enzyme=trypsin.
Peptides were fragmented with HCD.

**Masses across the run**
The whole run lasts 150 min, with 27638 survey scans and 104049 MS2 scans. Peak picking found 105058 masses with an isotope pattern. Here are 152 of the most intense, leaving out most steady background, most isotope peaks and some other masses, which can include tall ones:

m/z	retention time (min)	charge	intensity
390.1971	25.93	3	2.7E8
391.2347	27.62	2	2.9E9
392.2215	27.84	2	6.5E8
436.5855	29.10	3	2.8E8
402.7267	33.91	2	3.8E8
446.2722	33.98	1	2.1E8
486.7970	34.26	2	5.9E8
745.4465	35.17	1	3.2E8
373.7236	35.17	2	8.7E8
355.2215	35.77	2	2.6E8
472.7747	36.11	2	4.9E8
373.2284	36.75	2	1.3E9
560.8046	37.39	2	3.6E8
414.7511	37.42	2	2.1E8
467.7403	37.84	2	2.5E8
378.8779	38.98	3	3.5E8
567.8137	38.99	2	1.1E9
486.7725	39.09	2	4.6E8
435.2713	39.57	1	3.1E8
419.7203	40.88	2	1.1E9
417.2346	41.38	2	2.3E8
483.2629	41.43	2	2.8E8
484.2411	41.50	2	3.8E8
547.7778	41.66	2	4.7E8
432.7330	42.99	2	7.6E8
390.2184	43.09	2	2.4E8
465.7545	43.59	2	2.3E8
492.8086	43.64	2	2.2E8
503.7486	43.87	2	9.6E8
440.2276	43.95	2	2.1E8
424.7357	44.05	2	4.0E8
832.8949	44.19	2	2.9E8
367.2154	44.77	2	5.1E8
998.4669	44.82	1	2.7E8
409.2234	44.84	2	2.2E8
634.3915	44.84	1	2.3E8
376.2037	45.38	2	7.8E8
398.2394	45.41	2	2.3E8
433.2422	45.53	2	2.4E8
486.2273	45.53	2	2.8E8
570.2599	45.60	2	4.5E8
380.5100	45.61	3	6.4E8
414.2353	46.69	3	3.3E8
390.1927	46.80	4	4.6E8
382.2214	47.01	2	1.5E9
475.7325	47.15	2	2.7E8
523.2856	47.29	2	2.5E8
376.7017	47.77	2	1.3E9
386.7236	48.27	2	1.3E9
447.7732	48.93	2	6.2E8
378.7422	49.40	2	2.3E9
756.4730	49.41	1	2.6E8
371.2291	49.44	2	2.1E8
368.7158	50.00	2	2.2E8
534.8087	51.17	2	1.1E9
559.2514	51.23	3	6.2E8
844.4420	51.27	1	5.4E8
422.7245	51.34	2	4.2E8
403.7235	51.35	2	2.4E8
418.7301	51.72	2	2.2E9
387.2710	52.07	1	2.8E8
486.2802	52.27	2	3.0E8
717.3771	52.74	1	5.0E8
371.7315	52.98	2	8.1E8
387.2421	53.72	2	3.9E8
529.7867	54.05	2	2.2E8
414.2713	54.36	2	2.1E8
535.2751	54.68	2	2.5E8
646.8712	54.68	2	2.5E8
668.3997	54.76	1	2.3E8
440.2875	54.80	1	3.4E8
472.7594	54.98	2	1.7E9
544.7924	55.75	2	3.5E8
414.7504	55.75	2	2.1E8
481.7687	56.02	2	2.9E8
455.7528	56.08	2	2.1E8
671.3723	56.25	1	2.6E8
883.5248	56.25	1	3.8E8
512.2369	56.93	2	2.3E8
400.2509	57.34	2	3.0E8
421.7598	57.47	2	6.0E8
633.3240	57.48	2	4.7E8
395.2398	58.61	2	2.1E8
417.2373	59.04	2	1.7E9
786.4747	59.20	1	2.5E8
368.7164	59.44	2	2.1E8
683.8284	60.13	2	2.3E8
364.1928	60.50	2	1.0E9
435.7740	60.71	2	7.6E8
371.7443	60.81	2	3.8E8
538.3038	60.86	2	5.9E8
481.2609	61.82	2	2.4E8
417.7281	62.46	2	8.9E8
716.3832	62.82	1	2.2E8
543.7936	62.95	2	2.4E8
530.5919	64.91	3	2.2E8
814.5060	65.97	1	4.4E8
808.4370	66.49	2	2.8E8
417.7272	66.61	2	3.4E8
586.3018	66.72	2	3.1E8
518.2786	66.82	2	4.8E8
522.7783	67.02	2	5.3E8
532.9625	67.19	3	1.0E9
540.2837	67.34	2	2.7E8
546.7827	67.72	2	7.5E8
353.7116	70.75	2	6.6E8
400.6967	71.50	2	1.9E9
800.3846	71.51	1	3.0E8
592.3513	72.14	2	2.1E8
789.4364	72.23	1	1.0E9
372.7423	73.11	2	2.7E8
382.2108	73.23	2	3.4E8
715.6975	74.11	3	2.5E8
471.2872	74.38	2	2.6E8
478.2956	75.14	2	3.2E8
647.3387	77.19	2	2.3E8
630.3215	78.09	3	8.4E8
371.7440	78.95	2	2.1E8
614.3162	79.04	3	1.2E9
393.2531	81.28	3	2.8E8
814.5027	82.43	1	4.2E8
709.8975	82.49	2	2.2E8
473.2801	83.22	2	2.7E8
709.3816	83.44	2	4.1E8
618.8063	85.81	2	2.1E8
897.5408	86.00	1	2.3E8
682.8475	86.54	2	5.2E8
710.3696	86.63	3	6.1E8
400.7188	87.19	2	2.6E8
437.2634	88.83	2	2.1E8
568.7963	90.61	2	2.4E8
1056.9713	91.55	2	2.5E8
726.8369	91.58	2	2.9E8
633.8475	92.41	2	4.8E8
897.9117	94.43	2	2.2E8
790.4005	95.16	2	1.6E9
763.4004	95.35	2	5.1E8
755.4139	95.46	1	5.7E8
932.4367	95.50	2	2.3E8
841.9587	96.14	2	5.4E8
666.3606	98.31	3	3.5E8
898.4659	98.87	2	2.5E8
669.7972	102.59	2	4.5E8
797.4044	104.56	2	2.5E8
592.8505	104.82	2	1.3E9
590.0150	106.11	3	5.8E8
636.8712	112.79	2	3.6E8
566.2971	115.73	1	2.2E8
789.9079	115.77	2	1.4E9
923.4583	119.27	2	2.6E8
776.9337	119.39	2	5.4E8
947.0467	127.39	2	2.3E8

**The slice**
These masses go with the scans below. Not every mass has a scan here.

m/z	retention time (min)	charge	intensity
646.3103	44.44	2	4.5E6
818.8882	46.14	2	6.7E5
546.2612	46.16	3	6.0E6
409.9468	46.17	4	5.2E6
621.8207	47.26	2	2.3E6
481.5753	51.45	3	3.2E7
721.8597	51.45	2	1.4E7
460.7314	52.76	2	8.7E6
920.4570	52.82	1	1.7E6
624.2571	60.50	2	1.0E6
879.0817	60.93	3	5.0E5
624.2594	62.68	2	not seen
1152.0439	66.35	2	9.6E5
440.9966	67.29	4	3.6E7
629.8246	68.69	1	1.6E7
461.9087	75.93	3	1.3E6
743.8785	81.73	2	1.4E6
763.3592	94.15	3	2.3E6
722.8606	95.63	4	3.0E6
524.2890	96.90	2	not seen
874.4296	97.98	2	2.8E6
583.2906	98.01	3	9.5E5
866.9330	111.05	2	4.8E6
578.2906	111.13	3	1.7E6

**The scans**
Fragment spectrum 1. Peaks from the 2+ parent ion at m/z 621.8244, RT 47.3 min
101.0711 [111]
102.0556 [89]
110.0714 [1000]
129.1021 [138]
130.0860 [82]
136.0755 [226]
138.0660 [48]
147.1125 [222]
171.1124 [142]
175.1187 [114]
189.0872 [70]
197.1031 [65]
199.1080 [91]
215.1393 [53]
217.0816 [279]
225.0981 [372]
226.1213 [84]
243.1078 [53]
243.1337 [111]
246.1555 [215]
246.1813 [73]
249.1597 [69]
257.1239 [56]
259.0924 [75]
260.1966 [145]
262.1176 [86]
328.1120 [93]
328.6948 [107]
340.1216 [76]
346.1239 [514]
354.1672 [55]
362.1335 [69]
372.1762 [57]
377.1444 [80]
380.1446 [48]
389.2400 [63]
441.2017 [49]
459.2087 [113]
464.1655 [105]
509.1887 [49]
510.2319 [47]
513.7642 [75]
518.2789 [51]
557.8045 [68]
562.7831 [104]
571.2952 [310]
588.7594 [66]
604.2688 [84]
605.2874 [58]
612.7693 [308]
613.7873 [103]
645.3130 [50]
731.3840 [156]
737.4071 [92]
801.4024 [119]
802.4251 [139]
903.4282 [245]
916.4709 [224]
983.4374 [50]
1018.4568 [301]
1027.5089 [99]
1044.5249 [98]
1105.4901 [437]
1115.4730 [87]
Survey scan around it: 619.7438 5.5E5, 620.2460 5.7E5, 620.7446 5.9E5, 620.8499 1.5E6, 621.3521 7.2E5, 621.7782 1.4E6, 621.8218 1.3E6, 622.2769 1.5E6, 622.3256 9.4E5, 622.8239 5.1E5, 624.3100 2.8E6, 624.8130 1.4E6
Ion assignments:
147.11: y1 +K
260.20: y2 +I
389.24: y3 +E
518.28: y4 +E
802.43: y7 +GNI
916.47: y8 +N
1044.52: y9 +Q
571.30: y10^2+ +P
199.11: b2 +TP
441.20: b4 +QN
983.44: b9
129.10: y1-18
130.09: y1-17
1027.51: y9-17
513.76: y9-18^2+
562.78: y10-17^2+
171.11: a2
354.17: int IEE-18
372.18: int IEE
101.07: Q immonium
102.06: E immonium
Hits:
  TPQNGNIEEIK (90%)

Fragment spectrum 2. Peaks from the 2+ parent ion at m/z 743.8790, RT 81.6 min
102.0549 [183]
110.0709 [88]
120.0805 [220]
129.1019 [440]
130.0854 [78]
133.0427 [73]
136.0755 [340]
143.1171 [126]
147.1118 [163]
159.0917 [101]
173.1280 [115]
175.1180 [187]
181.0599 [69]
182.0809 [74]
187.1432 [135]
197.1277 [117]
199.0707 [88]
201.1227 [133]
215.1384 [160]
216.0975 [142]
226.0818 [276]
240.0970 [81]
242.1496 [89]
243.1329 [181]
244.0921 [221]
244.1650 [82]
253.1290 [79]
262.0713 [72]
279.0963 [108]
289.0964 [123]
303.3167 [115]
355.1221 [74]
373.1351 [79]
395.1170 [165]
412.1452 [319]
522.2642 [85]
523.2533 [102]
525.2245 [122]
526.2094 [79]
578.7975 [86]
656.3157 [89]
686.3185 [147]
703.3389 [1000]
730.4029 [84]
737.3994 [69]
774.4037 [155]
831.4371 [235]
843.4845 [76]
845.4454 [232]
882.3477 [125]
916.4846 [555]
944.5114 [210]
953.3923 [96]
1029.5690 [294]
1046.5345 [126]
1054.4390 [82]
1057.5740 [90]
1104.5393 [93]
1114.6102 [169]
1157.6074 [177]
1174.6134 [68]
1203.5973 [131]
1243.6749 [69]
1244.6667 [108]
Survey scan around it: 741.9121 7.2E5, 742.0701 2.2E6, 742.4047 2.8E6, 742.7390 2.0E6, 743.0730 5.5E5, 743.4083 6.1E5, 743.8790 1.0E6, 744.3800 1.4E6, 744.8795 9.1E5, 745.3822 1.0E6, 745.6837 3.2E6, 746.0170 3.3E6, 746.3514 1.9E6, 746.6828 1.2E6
Ion assignments:
182.08: y1 +Y
703.34: y6
831.44: y7 +K
944.51: y8 +L
1114.61: y10 +GL
1243.67: y11 +E
244.09: b2 +EN
373.14: b3 +E
656.32: b6 +GLL
279.10: y2-17
686.32: y6-17
226.08: b2-18
355.12: b3-18
412.15: b4-18
525.22: b5-18
526.21: b5-17
1174.61: b11-17
102.05: a1
216.10: a2
522.26: int PPVNN
136.08: Y immonium
Hits:
  ENEGLLKPPVNNY (99%)

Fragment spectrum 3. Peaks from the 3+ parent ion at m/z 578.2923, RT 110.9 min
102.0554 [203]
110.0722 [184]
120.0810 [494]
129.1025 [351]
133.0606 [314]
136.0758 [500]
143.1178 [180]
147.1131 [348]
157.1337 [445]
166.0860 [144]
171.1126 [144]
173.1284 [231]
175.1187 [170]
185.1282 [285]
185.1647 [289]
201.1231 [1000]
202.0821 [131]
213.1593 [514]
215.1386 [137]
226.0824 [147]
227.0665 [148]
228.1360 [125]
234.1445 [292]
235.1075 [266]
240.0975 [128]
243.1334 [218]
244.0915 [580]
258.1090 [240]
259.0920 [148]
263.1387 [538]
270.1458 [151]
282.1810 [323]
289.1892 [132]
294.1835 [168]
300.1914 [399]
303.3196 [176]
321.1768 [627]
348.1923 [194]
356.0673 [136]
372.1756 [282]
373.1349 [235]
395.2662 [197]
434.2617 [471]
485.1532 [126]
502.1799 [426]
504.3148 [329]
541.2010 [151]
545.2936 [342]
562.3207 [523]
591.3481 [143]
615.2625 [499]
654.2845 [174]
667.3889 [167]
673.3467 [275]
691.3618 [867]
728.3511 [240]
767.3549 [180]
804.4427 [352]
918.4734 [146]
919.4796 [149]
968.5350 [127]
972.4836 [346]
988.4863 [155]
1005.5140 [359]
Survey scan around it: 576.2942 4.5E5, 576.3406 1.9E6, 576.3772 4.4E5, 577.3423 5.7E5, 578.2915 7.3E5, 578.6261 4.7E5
Ion assignments:
147.11: y1 +K
234.14: y2 +S
321.18: y3 +S
434.26: y4 +I
562.32: y5 +Q
691.36: y6 +E
804.44: y7 +L
1005.51: y9 +SN
244.09: b2 +DQ
373.13: b3 +E
502.18: b4 +E
615.26: b5 +L
728.35: b6 +L
129.10: y1-18
545.29: y5-17
673.35: y6-18
988.49: y9-17
226.08: b2-18
227.07: b2-17
485.15: b4-17
372.18: int EEL
102.06: E immonium
Hits:
  DQEELLSNLEQISSK (99%)

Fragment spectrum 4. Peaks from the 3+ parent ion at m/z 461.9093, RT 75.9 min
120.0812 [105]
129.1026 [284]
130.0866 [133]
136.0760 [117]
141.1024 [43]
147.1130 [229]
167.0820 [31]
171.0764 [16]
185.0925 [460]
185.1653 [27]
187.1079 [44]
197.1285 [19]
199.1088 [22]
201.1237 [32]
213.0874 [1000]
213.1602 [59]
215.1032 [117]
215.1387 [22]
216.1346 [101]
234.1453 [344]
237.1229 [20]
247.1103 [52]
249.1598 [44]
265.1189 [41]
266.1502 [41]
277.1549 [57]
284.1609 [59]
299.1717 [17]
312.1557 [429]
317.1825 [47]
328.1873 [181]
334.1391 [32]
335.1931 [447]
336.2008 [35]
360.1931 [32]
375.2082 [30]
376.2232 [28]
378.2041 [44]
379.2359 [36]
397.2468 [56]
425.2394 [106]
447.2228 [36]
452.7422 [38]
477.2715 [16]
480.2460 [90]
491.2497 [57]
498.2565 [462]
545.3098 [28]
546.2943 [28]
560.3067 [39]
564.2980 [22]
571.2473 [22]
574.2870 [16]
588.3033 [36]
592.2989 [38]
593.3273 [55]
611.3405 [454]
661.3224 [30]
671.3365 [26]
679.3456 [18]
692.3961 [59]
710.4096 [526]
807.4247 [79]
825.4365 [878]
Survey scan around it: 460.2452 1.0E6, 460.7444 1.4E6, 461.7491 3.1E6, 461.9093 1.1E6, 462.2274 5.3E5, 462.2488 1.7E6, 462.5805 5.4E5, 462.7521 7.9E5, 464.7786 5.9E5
Ion assignments:
147.11: y1 +K
571.25: y5
215.10: b2 +VD
328.19: b3 +L
129.10: y1-18
130.09: y1-17
498.26: b5-18
187.11: a2
Hits:
  VDLSTALIHGDDK (90%)

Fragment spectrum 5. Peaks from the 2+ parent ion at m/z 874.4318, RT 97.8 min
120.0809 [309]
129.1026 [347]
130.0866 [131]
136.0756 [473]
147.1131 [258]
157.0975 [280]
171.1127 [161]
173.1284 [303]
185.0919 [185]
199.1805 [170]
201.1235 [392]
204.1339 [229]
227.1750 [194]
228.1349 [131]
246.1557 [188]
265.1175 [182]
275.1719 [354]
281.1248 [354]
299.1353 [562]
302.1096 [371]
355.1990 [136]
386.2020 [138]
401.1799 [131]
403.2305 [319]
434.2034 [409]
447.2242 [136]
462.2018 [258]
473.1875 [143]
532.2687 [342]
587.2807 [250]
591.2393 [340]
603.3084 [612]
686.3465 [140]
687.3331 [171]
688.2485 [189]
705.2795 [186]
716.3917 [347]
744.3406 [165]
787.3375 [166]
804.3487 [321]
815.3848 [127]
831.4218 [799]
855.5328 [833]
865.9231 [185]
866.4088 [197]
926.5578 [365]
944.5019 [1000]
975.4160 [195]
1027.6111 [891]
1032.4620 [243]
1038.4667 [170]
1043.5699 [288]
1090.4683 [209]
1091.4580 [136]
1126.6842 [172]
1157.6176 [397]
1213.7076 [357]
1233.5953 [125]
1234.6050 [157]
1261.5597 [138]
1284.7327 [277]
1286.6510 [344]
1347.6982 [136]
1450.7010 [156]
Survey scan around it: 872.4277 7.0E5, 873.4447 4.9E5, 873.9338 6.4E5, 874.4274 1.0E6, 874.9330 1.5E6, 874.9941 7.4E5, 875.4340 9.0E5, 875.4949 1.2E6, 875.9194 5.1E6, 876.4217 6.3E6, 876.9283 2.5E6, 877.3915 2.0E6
Ion assignments:
147.11: y1 +K
204.13: y2 +G
275.17: y3 +A
403.23: y4 +Q
532.27: y5 +E
603.31: y6 +A
716.39: y7 +I
831.42: y8 +D
944.50: y9 +I
1043.57: y10 +V
1157.62: y11 +N
1286.65: y12 +E
185.09: b2 +PS
299.14: b3 +N
462.20: b4 +Y
591.24: b5 +E
705.28: b6 +N
804.35: b7 +V
1032.46: b9 +ID
129.10: y1-18
130.09: y1-17
386.20: y4-17
281.12: b3-18
688.25: b6-17
787.34: b7-17
157.10: a2
434.20: a4
865.92: p-17^2+
136.08: Y immonium
Hits:
  PSNYENVIDIAEQAGK (99%)

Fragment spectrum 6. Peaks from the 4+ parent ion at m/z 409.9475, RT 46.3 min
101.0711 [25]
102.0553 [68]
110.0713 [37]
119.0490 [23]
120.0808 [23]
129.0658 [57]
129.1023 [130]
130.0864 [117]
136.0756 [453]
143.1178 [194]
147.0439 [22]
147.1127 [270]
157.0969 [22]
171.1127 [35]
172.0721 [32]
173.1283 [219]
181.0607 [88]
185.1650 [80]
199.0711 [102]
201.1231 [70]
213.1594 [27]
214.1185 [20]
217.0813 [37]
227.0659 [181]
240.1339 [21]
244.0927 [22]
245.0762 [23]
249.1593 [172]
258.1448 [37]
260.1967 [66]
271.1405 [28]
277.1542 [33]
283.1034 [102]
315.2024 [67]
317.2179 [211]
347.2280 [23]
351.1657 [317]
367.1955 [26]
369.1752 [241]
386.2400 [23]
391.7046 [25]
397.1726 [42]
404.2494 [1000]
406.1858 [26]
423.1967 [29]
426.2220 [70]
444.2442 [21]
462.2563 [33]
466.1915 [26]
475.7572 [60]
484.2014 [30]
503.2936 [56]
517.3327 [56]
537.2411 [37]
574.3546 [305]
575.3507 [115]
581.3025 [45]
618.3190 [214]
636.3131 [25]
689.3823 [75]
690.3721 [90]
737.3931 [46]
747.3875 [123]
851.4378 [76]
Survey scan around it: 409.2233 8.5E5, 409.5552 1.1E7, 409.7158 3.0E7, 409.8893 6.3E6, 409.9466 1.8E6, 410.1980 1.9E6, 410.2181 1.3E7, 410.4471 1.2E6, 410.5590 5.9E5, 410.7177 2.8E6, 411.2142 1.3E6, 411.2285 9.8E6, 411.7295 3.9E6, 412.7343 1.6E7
Ion assignments: no assignments
Hits: unknown

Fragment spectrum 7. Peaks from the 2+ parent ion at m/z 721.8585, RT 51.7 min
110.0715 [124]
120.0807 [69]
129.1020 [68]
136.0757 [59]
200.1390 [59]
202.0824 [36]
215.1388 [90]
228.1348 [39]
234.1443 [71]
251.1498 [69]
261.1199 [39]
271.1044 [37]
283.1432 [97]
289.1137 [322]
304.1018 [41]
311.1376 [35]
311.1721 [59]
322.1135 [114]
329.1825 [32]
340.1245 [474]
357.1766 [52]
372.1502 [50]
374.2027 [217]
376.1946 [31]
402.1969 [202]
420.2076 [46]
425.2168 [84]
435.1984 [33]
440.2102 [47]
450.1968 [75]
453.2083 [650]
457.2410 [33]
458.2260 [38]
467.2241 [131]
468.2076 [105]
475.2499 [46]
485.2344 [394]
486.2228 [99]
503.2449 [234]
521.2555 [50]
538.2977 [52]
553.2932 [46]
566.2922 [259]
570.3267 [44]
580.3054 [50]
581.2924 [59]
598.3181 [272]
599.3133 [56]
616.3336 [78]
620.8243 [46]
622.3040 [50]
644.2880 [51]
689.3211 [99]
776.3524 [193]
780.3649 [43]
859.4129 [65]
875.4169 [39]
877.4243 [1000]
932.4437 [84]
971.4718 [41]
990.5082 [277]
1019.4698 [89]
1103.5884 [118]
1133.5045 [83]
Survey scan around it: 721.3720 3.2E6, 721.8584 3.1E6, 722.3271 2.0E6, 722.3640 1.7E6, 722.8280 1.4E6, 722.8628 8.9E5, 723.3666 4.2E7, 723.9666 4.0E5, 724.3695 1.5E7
Ion assignments:
234.14: y2 +SK
420.21: y4 +GE
521.26: y5 +T
622.30: y6 +T
780.36: y8 +SA
877.42: y9 +P
990.51: y10 +I
1103.59: y11 +L
620.82: y12^2+ +H
340.12: b3 +DSH
453.21: b4 +L
566.29: b5 +I
129.10: y1-18
402.20: y4-18
503.24: y5-18
859.41: y9-18
322.11: b3-18
435.20: b4-18
425.22: a4
538.30: a5
251.15: int HL
357.18: int PSAT
458.23: int PSATT
110.07: H immonium
Hits:
  DSHLIPSATTGESK (99%)

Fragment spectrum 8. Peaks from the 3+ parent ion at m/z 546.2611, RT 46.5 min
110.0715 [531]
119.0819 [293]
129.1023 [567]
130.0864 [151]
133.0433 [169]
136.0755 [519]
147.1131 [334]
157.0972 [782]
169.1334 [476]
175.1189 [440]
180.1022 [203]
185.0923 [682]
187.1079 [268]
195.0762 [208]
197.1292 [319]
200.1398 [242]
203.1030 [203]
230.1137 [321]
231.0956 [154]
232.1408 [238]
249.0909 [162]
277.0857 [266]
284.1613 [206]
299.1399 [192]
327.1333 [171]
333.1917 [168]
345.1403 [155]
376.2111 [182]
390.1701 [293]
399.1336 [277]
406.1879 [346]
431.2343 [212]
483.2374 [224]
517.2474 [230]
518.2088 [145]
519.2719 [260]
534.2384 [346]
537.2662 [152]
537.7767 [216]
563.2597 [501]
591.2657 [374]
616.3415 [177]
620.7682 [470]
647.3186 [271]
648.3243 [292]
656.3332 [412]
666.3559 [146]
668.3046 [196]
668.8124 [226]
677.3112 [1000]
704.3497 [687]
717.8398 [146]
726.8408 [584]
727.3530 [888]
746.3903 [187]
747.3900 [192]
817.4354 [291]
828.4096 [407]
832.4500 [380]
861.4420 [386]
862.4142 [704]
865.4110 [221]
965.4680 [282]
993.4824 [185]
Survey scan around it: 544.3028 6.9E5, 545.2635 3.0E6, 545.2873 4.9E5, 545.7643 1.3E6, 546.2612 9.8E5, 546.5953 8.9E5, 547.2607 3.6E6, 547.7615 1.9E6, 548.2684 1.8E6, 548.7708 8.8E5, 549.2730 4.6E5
Ion assignments:
175.12: y1 +R
406.19: y3 +AC(+57.02)
519.27: y4 +I
656.33: y5 +H
727.35: y6 +A
828.41: y7 +T
965.47: y8 +H
483.24: y8^2+
563.26: y9^2+ +C(+57.02)
620.77: y10^2+ +D
677.31: y11^2+ +L
726.84: y12^2+ +V
517.25: y13^3+ +P
185.09: b2 +SP
284.16: b3 +V
668.30: y11-18^2+
717.84: y12-18^2+
157.10: a2
110.07: H immonium
133.04: C(cam) immonium
668.81: y11-18^2+ M+1
Hits:
  SPVLDC(+57.02)HTAHIAC(+57.02)R (99%)

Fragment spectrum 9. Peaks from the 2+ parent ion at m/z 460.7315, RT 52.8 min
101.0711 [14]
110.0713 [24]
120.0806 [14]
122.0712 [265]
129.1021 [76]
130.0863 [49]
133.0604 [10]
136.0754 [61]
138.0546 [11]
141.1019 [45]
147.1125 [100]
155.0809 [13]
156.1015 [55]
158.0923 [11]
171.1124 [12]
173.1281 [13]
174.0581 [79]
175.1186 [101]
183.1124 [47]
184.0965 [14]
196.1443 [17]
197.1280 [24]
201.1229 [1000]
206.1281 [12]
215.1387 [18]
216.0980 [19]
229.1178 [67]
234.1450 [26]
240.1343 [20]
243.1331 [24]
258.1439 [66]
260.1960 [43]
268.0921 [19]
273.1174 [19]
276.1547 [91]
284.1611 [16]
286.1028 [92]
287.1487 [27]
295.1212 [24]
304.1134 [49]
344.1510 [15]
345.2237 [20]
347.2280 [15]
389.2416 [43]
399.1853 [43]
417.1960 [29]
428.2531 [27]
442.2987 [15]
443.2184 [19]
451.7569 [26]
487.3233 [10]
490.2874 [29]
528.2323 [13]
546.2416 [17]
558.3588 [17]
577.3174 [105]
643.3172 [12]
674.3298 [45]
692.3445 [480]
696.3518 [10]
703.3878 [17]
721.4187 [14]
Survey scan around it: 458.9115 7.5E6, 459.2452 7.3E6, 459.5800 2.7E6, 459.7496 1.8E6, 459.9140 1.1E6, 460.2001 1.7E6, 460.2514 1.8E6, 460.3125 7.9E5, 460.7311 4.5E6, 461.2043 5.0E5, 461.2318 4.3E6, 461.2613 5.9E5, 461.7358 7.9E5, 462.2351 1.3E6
Ion assignments:
147.11: y1 +K
276.15: y2 +E
389.24: y3 +L
490.29: y4 +T
577.32: y5 +S
692.34: y6 +D
229.12: b2 +DI
129.10: y1-18
130.09: y1-17
258.14: y2-18
674.33: y6-18
201.12: a2
197.13: int TL-18
215.14: int TL
243.13: int LE
286.10: int DST-18
304.11: int DST
417.20: int IDST
Hits:
  DIDSTLEK (98%)

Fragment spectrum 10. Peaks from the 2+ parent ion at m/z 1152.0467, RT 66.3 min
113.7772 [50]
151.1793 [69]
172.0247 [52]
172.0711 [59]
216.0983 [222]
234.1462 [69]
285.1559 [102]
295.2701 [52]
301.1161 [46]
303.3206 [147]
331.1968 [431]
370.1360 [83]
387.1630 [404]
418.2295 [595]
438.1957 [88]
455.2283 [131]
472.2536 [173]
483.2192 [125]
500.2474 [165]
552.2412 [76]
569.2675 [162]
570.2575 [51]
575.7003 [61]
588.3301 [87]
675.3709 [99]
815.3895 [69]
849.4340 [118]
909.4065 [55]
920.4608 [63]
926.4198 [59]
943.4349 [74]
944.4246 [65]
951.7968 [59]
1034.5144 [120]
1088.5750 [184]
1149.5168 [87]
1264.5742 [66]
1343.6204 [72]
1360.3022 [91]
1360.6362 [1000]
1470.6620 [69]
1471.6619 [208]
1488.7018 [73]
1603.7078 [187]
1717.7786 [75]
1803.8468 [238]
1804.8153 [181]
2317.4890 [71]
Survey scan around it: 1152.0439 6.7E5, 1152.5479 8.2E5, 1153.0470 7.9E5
Ion assignments:
234.15: y2 +SK
331.20: y3 +P
418.23: y4 +S
588.33: y6 +AV
675.37: y7 +S
849.43: y9 +SS
920.46: y10 +A
1034.51: y11 +N
1149.52: y12 +D
1360.64: y14 +PN
1488.70: y15 +Q
1603.71: y16 +D
1803.85: y18 +SL
216.10: b2 +NT
387.16: b4 +NG
500.25: b5 +I
815.39: b8 +SLD
943.43: b9 +Q
1343.62: y14-17
1470.66: y15-18
1471.66: y15-17
370.14: b4-17
483.22: b5-17
569.27: b6-18
570.26: b6-17
926.42: b9-17
472.25: a5
172.07: int NG
285.16: int NGI
301.12: int DNA
Hits:
  NTNGISLDQPNDNASSSAVSPSK (99%)

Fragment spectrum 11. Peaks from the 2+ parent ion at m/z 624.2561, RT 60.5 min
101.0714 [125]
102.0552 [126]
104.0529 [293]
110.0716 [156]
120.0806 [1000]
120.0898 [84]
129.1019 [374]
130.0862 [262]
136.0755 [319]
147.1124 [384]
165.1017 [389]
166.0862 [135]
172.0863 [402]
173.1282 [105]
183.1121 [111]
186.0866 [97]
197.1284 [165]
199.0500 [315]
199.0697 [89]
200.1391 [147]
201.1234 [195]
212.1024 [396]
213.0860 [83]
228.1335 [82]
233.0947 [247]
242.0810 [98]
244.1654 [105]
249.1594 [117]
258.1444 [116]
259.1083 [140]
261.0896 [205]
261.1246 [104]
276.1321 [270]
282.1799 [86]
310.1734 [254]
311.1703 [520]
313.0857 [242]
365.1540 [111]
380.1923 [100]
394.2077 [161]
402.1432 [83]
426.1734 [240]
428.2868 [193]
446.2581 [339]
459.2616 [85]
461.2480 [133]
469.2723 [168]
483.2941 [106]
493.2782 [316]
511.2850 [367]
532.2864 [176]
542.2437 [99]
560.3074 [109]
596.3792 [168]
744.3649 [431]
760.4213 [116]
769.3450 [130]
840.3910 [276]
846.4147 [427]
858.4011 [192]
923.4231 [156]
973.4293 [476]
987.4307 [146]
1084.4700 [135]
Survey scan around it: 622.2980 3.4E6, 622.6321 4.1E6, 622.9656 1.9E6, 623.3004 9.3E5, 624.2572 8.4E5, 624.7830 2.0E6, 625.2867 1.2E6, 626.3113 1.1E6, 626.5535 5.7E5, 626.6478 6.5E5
Ion assignments:
147.11: y1 +K
310.17: y2 +Y
769.35: y6
840.39: y7 +A
987.43: y8 +M(+15.99)
261.09: b2 +ME
129.10: y1-18
130.09: y1-17
923.42: y8-64
233.09: a2
102.06: E immonium
104.05: M immonium
136.08: Y immonium
Hits:
  MEM(+15.99)AC(+57.02)DALYK (99%)

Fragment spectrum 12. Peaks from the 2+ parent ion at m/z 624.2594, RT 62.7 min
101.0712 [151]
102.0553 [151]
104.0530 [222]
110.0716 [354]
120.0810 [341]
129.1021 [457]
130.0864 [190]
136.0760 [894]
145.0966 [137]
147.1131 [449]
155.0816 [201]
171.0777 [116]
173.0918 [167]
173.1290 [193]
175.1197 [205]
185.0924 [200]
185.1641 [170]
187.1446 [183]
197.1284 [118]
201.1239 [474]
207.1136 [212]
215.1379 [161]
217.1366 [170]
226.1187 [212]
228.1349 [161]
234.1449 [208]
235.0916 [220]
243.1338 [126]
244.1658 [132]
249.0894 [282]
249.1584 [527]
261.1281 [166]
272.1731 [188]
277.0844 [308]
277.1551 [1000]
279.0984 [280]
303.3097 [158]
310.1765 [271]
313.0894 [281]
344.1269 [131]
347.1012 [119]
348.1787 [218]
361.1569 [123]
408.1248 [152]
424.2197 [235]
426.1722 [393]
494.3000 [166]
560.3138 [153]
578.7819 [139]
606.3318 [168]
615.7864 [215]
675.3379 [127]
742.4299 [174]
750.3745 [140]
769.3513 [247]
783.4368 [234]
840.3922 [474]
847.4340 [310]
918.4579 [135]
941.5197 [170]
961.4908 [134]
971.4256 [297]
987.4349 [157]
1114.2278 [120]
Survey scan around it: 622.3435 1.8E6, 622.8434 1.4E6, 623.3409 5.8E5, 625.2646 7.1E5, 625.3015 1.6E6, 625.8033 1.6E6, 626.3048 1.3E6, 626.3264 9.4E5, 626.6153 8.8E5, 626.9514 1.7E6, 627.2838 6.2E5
The same precursor as scan 11, but 2 min later. A modification may sit on another residue here, which would move the fragments between the two sites. The peaks in common include scan 11's y1, y2, y6 and y7.
Ion assignments:
147.11: y1 +K
310.18: y2 +Y
494.30: y4 +AL
769.35: y6 +C(+57.02)D
840.39: y7 +A
971.43: y8 +M
277.08: b2 +M(+15.99)E
408.12: b3 +M
129.10: y1-18
130.09: y1-17
344.13: b3-64
249.09: a2
347.10: int AC(+57.02)D
102.06: E immonium
104.05: M immonium
136.08: Y immonium
Hits:
  M(+15.99)EMAC(+57.02)DALYK (95%)

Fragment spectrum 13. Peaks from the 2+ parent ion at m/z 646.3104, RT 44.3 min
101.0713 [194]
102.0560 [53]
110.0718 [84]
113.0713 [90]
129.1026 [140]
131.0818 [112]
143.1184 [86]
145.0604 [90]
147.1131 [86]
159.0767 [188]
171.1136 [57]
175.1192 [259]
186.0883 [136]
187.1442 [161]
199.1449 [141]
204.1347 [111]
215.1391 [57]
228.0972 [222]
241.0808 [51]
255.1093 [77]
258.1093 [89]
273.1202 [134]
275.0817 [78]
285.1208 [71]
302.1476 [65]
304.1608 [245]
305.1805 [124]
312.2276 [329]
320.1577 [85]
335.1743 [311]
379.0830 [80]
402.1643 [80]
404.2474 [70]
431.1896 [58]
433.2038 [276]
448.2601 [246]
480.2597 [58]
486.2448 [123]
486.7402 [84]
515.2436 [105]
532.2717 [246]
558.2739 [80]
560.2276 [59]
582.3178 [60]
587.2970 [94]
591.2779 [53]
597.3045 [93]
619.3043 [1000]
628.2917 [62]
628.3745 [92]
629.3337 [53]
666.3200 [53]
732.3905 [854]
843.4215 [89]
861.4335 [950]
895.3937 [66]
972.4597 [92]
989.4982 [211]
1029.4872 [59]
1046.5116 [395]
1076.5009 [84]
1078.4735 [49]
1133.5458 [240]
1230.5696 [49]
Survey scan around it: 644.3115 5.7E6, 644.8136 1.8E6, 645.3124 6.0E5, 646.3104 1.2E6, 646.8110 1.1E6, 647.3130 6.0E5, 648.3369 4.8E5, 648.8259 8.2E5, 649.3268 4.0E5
Ion assignments:
175.12: y1 +R
304.16: y2 +E
433.20: y3 +E
532.27: y4 +V
619.30: y5 +S
732.39: y6 +L
861.43: y7 +E
989.50: y8 +Q
1046.51: y9 +G
1133.55: y10 +S
159.08: b2 +AS
431.19: b5 +SGQ
560.23: b6 +E
515.24: y4-17
843.42: y7-18
972.46: y8-17
486.24: y8-18^2+
486.74: y8-17^2+
1029.49: y9-17
558.27: y10-18^2+
228.10: b3-18
285.12: b4-18
131.08: a2
145.06: int SG
186.09: int GQ
255.11: int SGQ-18
258.11: int QE
273.12: int SGQ
402.16: int SGQE
101.07: Q immonium
102.06: E immonium
Hits:
  ASSGQELSVEER (99%)

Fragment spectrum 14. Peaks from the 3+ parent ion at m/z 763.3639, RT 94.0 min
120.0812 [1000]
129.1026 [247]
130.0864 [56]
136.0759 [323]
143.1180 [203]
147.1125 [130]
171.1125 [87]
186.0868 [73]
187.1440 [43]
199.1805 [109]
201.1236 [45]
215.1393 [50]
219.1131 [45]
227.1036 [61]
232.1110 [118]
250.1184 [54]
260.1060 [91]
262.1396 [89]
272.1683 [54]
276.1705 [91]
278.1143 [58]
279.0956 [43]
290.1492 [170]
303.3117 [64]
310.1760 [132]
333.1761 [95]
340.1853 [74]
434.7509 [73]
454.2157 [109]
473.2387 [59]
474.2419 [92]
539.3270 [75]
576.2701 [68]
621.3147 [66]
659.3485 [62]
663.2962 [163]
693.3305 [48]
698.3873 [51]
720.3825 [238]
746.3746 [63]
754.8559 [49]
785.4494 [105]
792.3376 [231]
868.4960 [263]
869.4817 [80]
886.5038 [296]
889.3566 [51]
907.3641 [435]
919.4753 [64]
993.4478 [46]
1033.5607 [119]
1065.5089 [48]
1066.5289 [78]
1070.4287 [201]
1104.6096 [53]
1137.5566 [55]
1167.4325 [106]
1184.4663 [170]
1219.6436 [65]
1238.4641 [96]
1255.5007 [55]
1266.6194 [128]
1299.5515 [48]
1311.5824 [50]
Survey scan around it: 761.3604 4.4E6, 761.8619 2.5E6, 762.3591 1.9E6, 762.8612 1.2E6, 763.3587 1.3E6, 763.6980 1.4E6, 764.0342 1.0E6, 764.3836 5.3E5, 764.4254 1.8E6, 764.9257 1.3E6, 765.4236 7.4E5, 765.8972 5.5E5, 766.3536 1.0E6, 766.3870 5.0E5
Ion assignments:
147.11: y1 +K
262.14: y2 +D
333.18: y3 +A
663.30: y6 +SNE
792.34: y7 +E
907.36: y8 +D
1070.43: y9 +Y
1184.47: y10 +N
1255.50: y11 +A
171.11: b2 +GI
272.17: b5^2+ +FKP
785.45: b7 +EL
886.50: b8 +T
1033.56: b9 +F
1104.61: b10 +A
129.10: y1-18
130.09: y1-17
889.36: y8-18
1167.43: y10-17
868.50: b8-18
869.48: b8-17
434.75: b8-18^2+
143.12: a2
186.09: int AN
187.14: int LT-28
215.14: int LT
219.11: int FA
227.10: int PE
250.12: int NY-28
276.17: int FK
278.11: int NY
279.10: int YD
340.19: int PEL
120.08: F immonium
136.08: Y immonium
Hits:
  GIFKPELTFANYDESNEADK (99%)

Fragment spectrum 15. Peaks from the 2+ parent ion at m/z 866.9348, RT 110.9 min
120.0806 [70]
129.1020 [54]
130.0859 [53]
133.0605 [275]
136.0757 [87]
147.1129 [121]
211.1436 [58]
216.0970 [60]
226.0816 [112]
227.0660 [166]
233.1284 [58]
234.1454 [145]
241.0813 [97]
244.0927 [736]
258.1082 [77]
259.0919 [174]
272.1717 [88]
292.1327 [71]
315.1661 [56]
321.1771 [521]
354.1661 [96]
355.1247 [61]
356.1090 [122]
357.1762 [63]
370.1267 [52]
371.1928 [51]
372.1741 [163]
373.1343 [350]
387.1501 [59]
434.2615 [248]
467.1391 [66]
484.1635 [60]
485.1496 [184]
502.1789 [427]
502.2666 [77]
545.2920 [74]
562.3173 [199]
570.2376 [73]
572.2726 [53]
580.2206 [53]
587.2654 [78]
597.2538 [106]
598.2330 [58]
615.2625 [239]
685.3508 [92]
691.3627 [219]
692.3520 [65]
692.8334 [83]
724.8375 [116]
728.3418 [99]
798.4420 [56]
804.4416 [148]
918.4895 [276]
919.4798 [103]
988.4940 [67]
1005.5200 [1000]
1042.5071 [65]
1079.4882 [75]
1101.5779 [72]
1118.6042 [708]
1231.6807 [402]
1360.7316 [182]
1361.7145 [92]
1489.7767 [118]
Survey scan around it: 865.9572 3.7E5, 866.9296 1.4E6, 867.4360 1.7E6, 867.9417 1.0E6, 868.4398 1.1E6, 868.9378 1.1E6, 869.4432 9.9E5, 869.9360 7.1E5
Same neutral mass as scan 3, in a different charge state and at about the same time. Recurring here: that scan's y1, y2, y3, y4, y5, y6, y7 and y9.
Ion assignments:
147.11: y1 +K
234.15: y2 +S
321.18: y3 +S
434.26: y4 +I
562.32: y5 +Q
691.36: y6 +E
804.44: y7 +L
918.49: y8 +N
1005.52: y9 +S
1118.60: y10 +L
1231.68: y11 +L
1360.73: y12 +E
1489.78: y13 +E
244.09: b2 +DQ
373.13: b3 +E
502.18: b4 +E
615.26: b5 +L
728.34: b6 +L
1042.51: b9 +SNL
129.10: y1-18
130.09: y1-17
545.29: y5-17
988.49: y9-17
1101.58: y10-17
226.08: b2-18
227.07: b2-17
355.12: b3-18
356.11: b3-17
484.16: b4-18
485.15: b4-17
597.25: b5-18
598.23: b5-17
216.10: a2
587.27: a5
241.08: int EE-18
258.11: int QE
259.09: int EE
315.17: int LSN
354.17: int EEL-18
357.18: int NLE
371.19: int LEQ
372.17: int EEL
387.15: int QEE
Hits:
  DQEELLSNLEQISSK (99%)

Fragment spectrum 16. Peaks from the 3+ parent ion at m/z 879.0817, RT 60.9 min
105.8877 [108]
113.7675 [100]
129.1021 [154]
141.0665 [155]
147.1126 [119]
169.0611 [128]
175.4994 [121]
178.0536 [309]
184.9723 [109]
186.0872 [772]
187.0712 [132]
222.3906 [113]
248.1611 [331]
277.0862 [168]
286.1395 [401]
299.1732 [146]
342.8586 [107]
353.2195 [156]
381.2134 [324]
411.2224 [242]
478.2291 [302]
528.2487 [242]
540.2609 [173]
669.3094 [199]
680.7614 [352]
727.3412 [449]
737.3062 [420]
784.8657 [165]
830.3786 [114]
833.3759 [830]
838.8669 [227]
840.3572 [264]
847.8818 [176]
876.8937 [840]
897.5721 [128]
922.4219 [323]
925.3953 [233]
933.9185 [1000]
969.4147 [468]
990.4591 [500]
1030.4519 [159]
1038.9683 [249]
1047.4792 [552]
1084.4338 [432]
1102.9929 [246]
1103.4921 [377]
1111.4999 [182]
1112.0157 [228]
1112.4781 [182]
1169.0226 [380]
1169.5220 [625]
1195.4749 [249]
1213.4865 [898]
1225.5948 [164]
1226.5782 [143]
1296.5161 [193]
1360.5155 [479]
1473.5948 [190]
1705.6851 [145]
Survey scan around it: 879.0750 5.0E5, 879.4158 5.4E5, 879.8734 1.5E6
Ion assignments:
922.42: y9
1225.59: y11 +RF
727.34: y13^2+ +NN
784.87: y14^2+ +D
833.38: y15^2+ +P
876.89: y16^2+ +S
933.92: y17^2+ +N
990.46: y18^2+ +L
1047.48: y19^2+ +N
1111.50: y20^2+ +Q
1169.02: y21^2+ +D
186.09: b2 +AN
299.17: b3 +L
925.40: y17-17^2+
1038.97: y19-17^2+
1102.99: y20-17^2+
169.06: b2-17
1103.49: y20-17^2+ M+1
1169.52: y21^2+ M+1
Hits:
  ANLDQNLNSPDNNRFPSSTSSSNR (90%)
Further peaks fit a co-eluting peptide: EGVLM(+15.99)EDEGNEEYTK (2+), giving y1 147.11, b2 187.07, y2 248.16, b3 286.14, y3 411.22, y5 669.31, y8 969.41, y9 1084.43, y10 1213.49, y11 1360.52, y12 1473.59

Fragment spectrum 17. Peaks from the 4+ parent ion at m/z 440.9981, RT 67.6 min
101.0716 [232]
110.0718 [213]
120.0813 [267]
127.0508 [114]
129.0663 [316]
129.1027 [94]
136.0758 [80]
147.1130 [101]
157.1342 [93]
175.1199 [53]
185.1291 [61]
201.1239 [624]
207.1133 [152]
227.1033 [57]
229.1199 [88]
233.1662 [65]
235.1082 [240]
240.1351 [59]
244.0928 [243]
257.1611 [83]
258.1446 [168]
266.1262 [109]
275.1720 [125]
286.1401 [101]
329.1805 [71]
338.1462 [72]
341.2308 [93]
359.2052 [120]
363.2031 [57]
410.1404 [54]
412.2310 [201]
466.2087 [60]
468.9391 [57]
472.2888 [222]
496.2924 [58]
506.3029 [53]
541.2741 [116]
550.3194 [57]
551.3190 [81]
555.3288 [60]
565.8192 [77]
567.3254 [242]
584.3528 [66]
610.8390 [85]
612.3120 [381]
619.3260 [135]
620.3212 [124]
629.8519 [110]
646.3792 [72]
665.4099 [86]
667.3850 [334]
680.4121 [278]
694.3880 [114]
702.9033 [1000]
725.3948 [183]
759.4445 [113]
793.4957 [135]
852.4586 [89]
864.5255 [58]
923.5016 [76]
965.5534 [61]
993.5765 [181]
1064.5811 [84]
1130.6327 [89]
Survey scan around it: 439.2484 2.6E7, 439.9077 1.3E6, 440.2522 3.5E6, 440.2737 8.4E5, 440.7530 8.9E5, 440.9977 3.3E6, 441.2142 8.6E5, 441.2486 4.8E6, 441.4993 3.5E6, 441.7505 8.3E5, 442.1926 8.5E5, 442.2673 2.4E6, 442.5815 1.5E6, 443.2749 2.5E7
Ion assignments:
147.11: y1 +K
275.17: y2 +Q
923.50: y7
612.31: b5
725.39: b6 +L
129.10: y1-18
257.16: y2-18
258.14: y2-17
101.07: Q immonium
120.08: F immonium
136.08: Y immonium
Hits:
  C(+57.02)ILPQLLYFQPIQK (65%)
Further peaks fit a co-eluting peptide: DFM(+15.99)ISPR (2+), giving y1 175.12, y3 359.21, b3 410.14, y4 472.29, y5 619.33

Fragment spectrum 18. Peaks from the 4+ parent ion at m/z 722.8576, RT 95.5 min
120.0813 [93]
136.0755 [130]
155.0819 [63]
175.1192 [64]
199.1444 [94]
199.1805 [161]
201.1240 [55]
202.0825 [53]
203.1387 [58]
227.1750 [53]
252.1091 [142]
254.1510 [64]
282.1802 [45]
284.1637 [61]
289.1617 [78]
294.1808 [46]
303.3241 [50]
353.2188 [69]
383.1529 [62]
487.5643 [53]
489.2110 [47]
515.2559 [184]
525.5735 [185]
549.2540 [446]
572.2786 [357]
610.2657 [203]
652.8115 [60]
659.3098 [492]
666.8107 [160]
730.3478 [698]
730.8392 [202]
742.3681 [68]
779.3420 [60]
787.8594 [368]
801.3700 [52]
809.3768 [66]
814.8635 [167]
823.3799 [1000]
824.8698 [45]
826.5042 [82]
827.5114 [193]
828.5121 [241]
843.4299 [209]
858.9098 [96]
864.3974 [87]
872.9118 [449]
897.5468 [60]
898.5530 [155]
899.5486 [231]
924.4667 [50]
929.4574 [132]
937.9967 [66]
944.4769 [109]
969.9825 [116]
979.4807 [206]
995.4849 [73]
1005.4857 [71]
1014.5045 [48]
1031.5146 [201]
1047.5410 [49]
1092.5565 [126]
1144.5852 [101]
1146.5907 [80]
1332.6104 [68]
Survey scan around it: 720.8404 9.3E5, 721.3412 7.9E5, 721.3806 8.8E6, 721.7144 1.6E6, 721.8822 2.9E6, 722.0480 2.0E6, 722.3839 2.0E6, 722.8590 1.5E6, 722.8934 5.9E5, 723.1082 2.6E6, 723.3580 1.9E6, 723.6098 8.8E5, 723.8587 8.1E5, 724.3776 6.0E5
Ion assignments: no assignments
Hits: no confident match

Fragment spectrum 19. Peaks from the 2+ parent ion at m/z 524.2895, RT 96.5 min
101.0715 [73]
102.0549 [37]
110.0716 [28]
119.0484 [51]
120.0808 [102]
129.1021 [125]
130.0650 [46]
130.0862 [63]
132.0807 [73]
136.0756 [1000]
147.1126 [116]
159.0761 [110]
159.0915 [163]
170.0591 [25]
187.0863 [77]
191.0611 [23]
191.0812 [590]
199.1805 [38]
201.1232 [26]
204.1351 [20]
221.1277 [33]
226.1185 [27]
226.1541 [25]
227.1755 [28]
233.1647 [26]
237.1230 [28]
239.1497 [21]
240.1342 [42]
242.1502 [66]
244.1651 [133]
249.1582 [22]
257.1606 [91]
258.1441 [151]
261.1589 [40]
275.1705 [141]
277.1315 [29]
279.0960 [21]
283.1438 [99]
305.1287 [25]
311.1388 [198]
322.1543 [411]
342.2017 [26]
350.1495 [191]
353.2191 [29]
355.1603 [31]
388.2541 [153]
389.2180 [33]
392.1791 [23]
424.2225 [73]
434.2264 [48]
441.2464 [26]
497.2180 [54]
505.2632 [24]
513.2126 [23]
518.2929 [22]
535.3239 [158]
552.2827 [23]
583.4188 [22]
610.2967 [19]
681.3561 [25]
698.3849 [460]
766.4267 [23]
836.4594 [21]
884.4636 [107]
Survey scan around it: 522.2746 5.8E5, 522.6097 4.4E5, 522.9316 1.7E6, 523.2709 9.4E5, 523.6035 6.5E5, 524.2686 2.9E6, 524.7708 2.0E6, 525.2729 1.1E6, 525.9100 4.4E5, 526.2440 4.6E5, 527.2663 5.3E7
Ion assignments:
147.11: y1 +K
244.17: y2 +P
583.42: y5 +III
129.10: y1-18
130.09: y1-17
226.15: y2-18
159.08: a2
342.20: int DII
392.18: int YDI
505.26: int YDII
136.08: Y immonium
Hits:
  DAYDIIIPK (90%)

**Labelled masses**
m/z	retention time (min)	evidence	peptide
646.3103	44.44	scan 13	ASSGQELSVEER
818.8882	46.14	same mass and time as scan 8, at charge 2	SPVLDC(+57.02)HTAHIAC(+57.02)R
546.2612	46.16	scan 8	SPVLDC(+57.02)HTAHIAC(+57.02)R
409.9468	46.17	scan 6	no label
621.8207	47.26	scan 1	TPQNGNIEEIK
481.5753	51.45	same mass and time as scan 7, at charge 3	DSHLIPSATTGESK
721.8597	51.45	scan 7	DSHLIPSATTGESK
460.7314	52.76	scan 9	DIDSTLEK
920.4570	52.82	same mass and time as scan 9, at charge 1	DIDSTLEK
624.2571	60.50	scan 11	MEM(+15.99)AC(+57.02)DALYK
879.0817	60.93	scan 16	ANLDQNLNSPDNNRFPSSTSSSNR
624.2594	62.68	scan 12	M(+15.99)EMAC(+57.02)DALYK
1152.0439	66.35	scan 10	NTNGISLDQPNDNASSSAVSPSK
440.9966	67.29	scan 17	C(+57.02)ILPQLLYFQPIQK (uncertain)
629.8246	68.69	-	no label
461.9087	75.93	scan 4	VDLSTALIHGDDK
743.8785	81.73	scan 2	ENEGLLKPPVNNY
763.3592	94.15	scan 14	GIFKPELTFANYDESNEADK
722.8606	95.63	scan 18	no label
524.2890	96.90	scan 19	DAYDIIIPK
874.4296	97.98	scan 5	PSNYENVIDIAEQAGK
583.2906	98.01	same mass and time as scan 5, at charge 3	PSNYENVIDIAEQAGK
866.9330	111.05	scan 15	DQEELLSNLEQISSK
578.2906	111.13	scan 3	DQEELLSNLEQISSK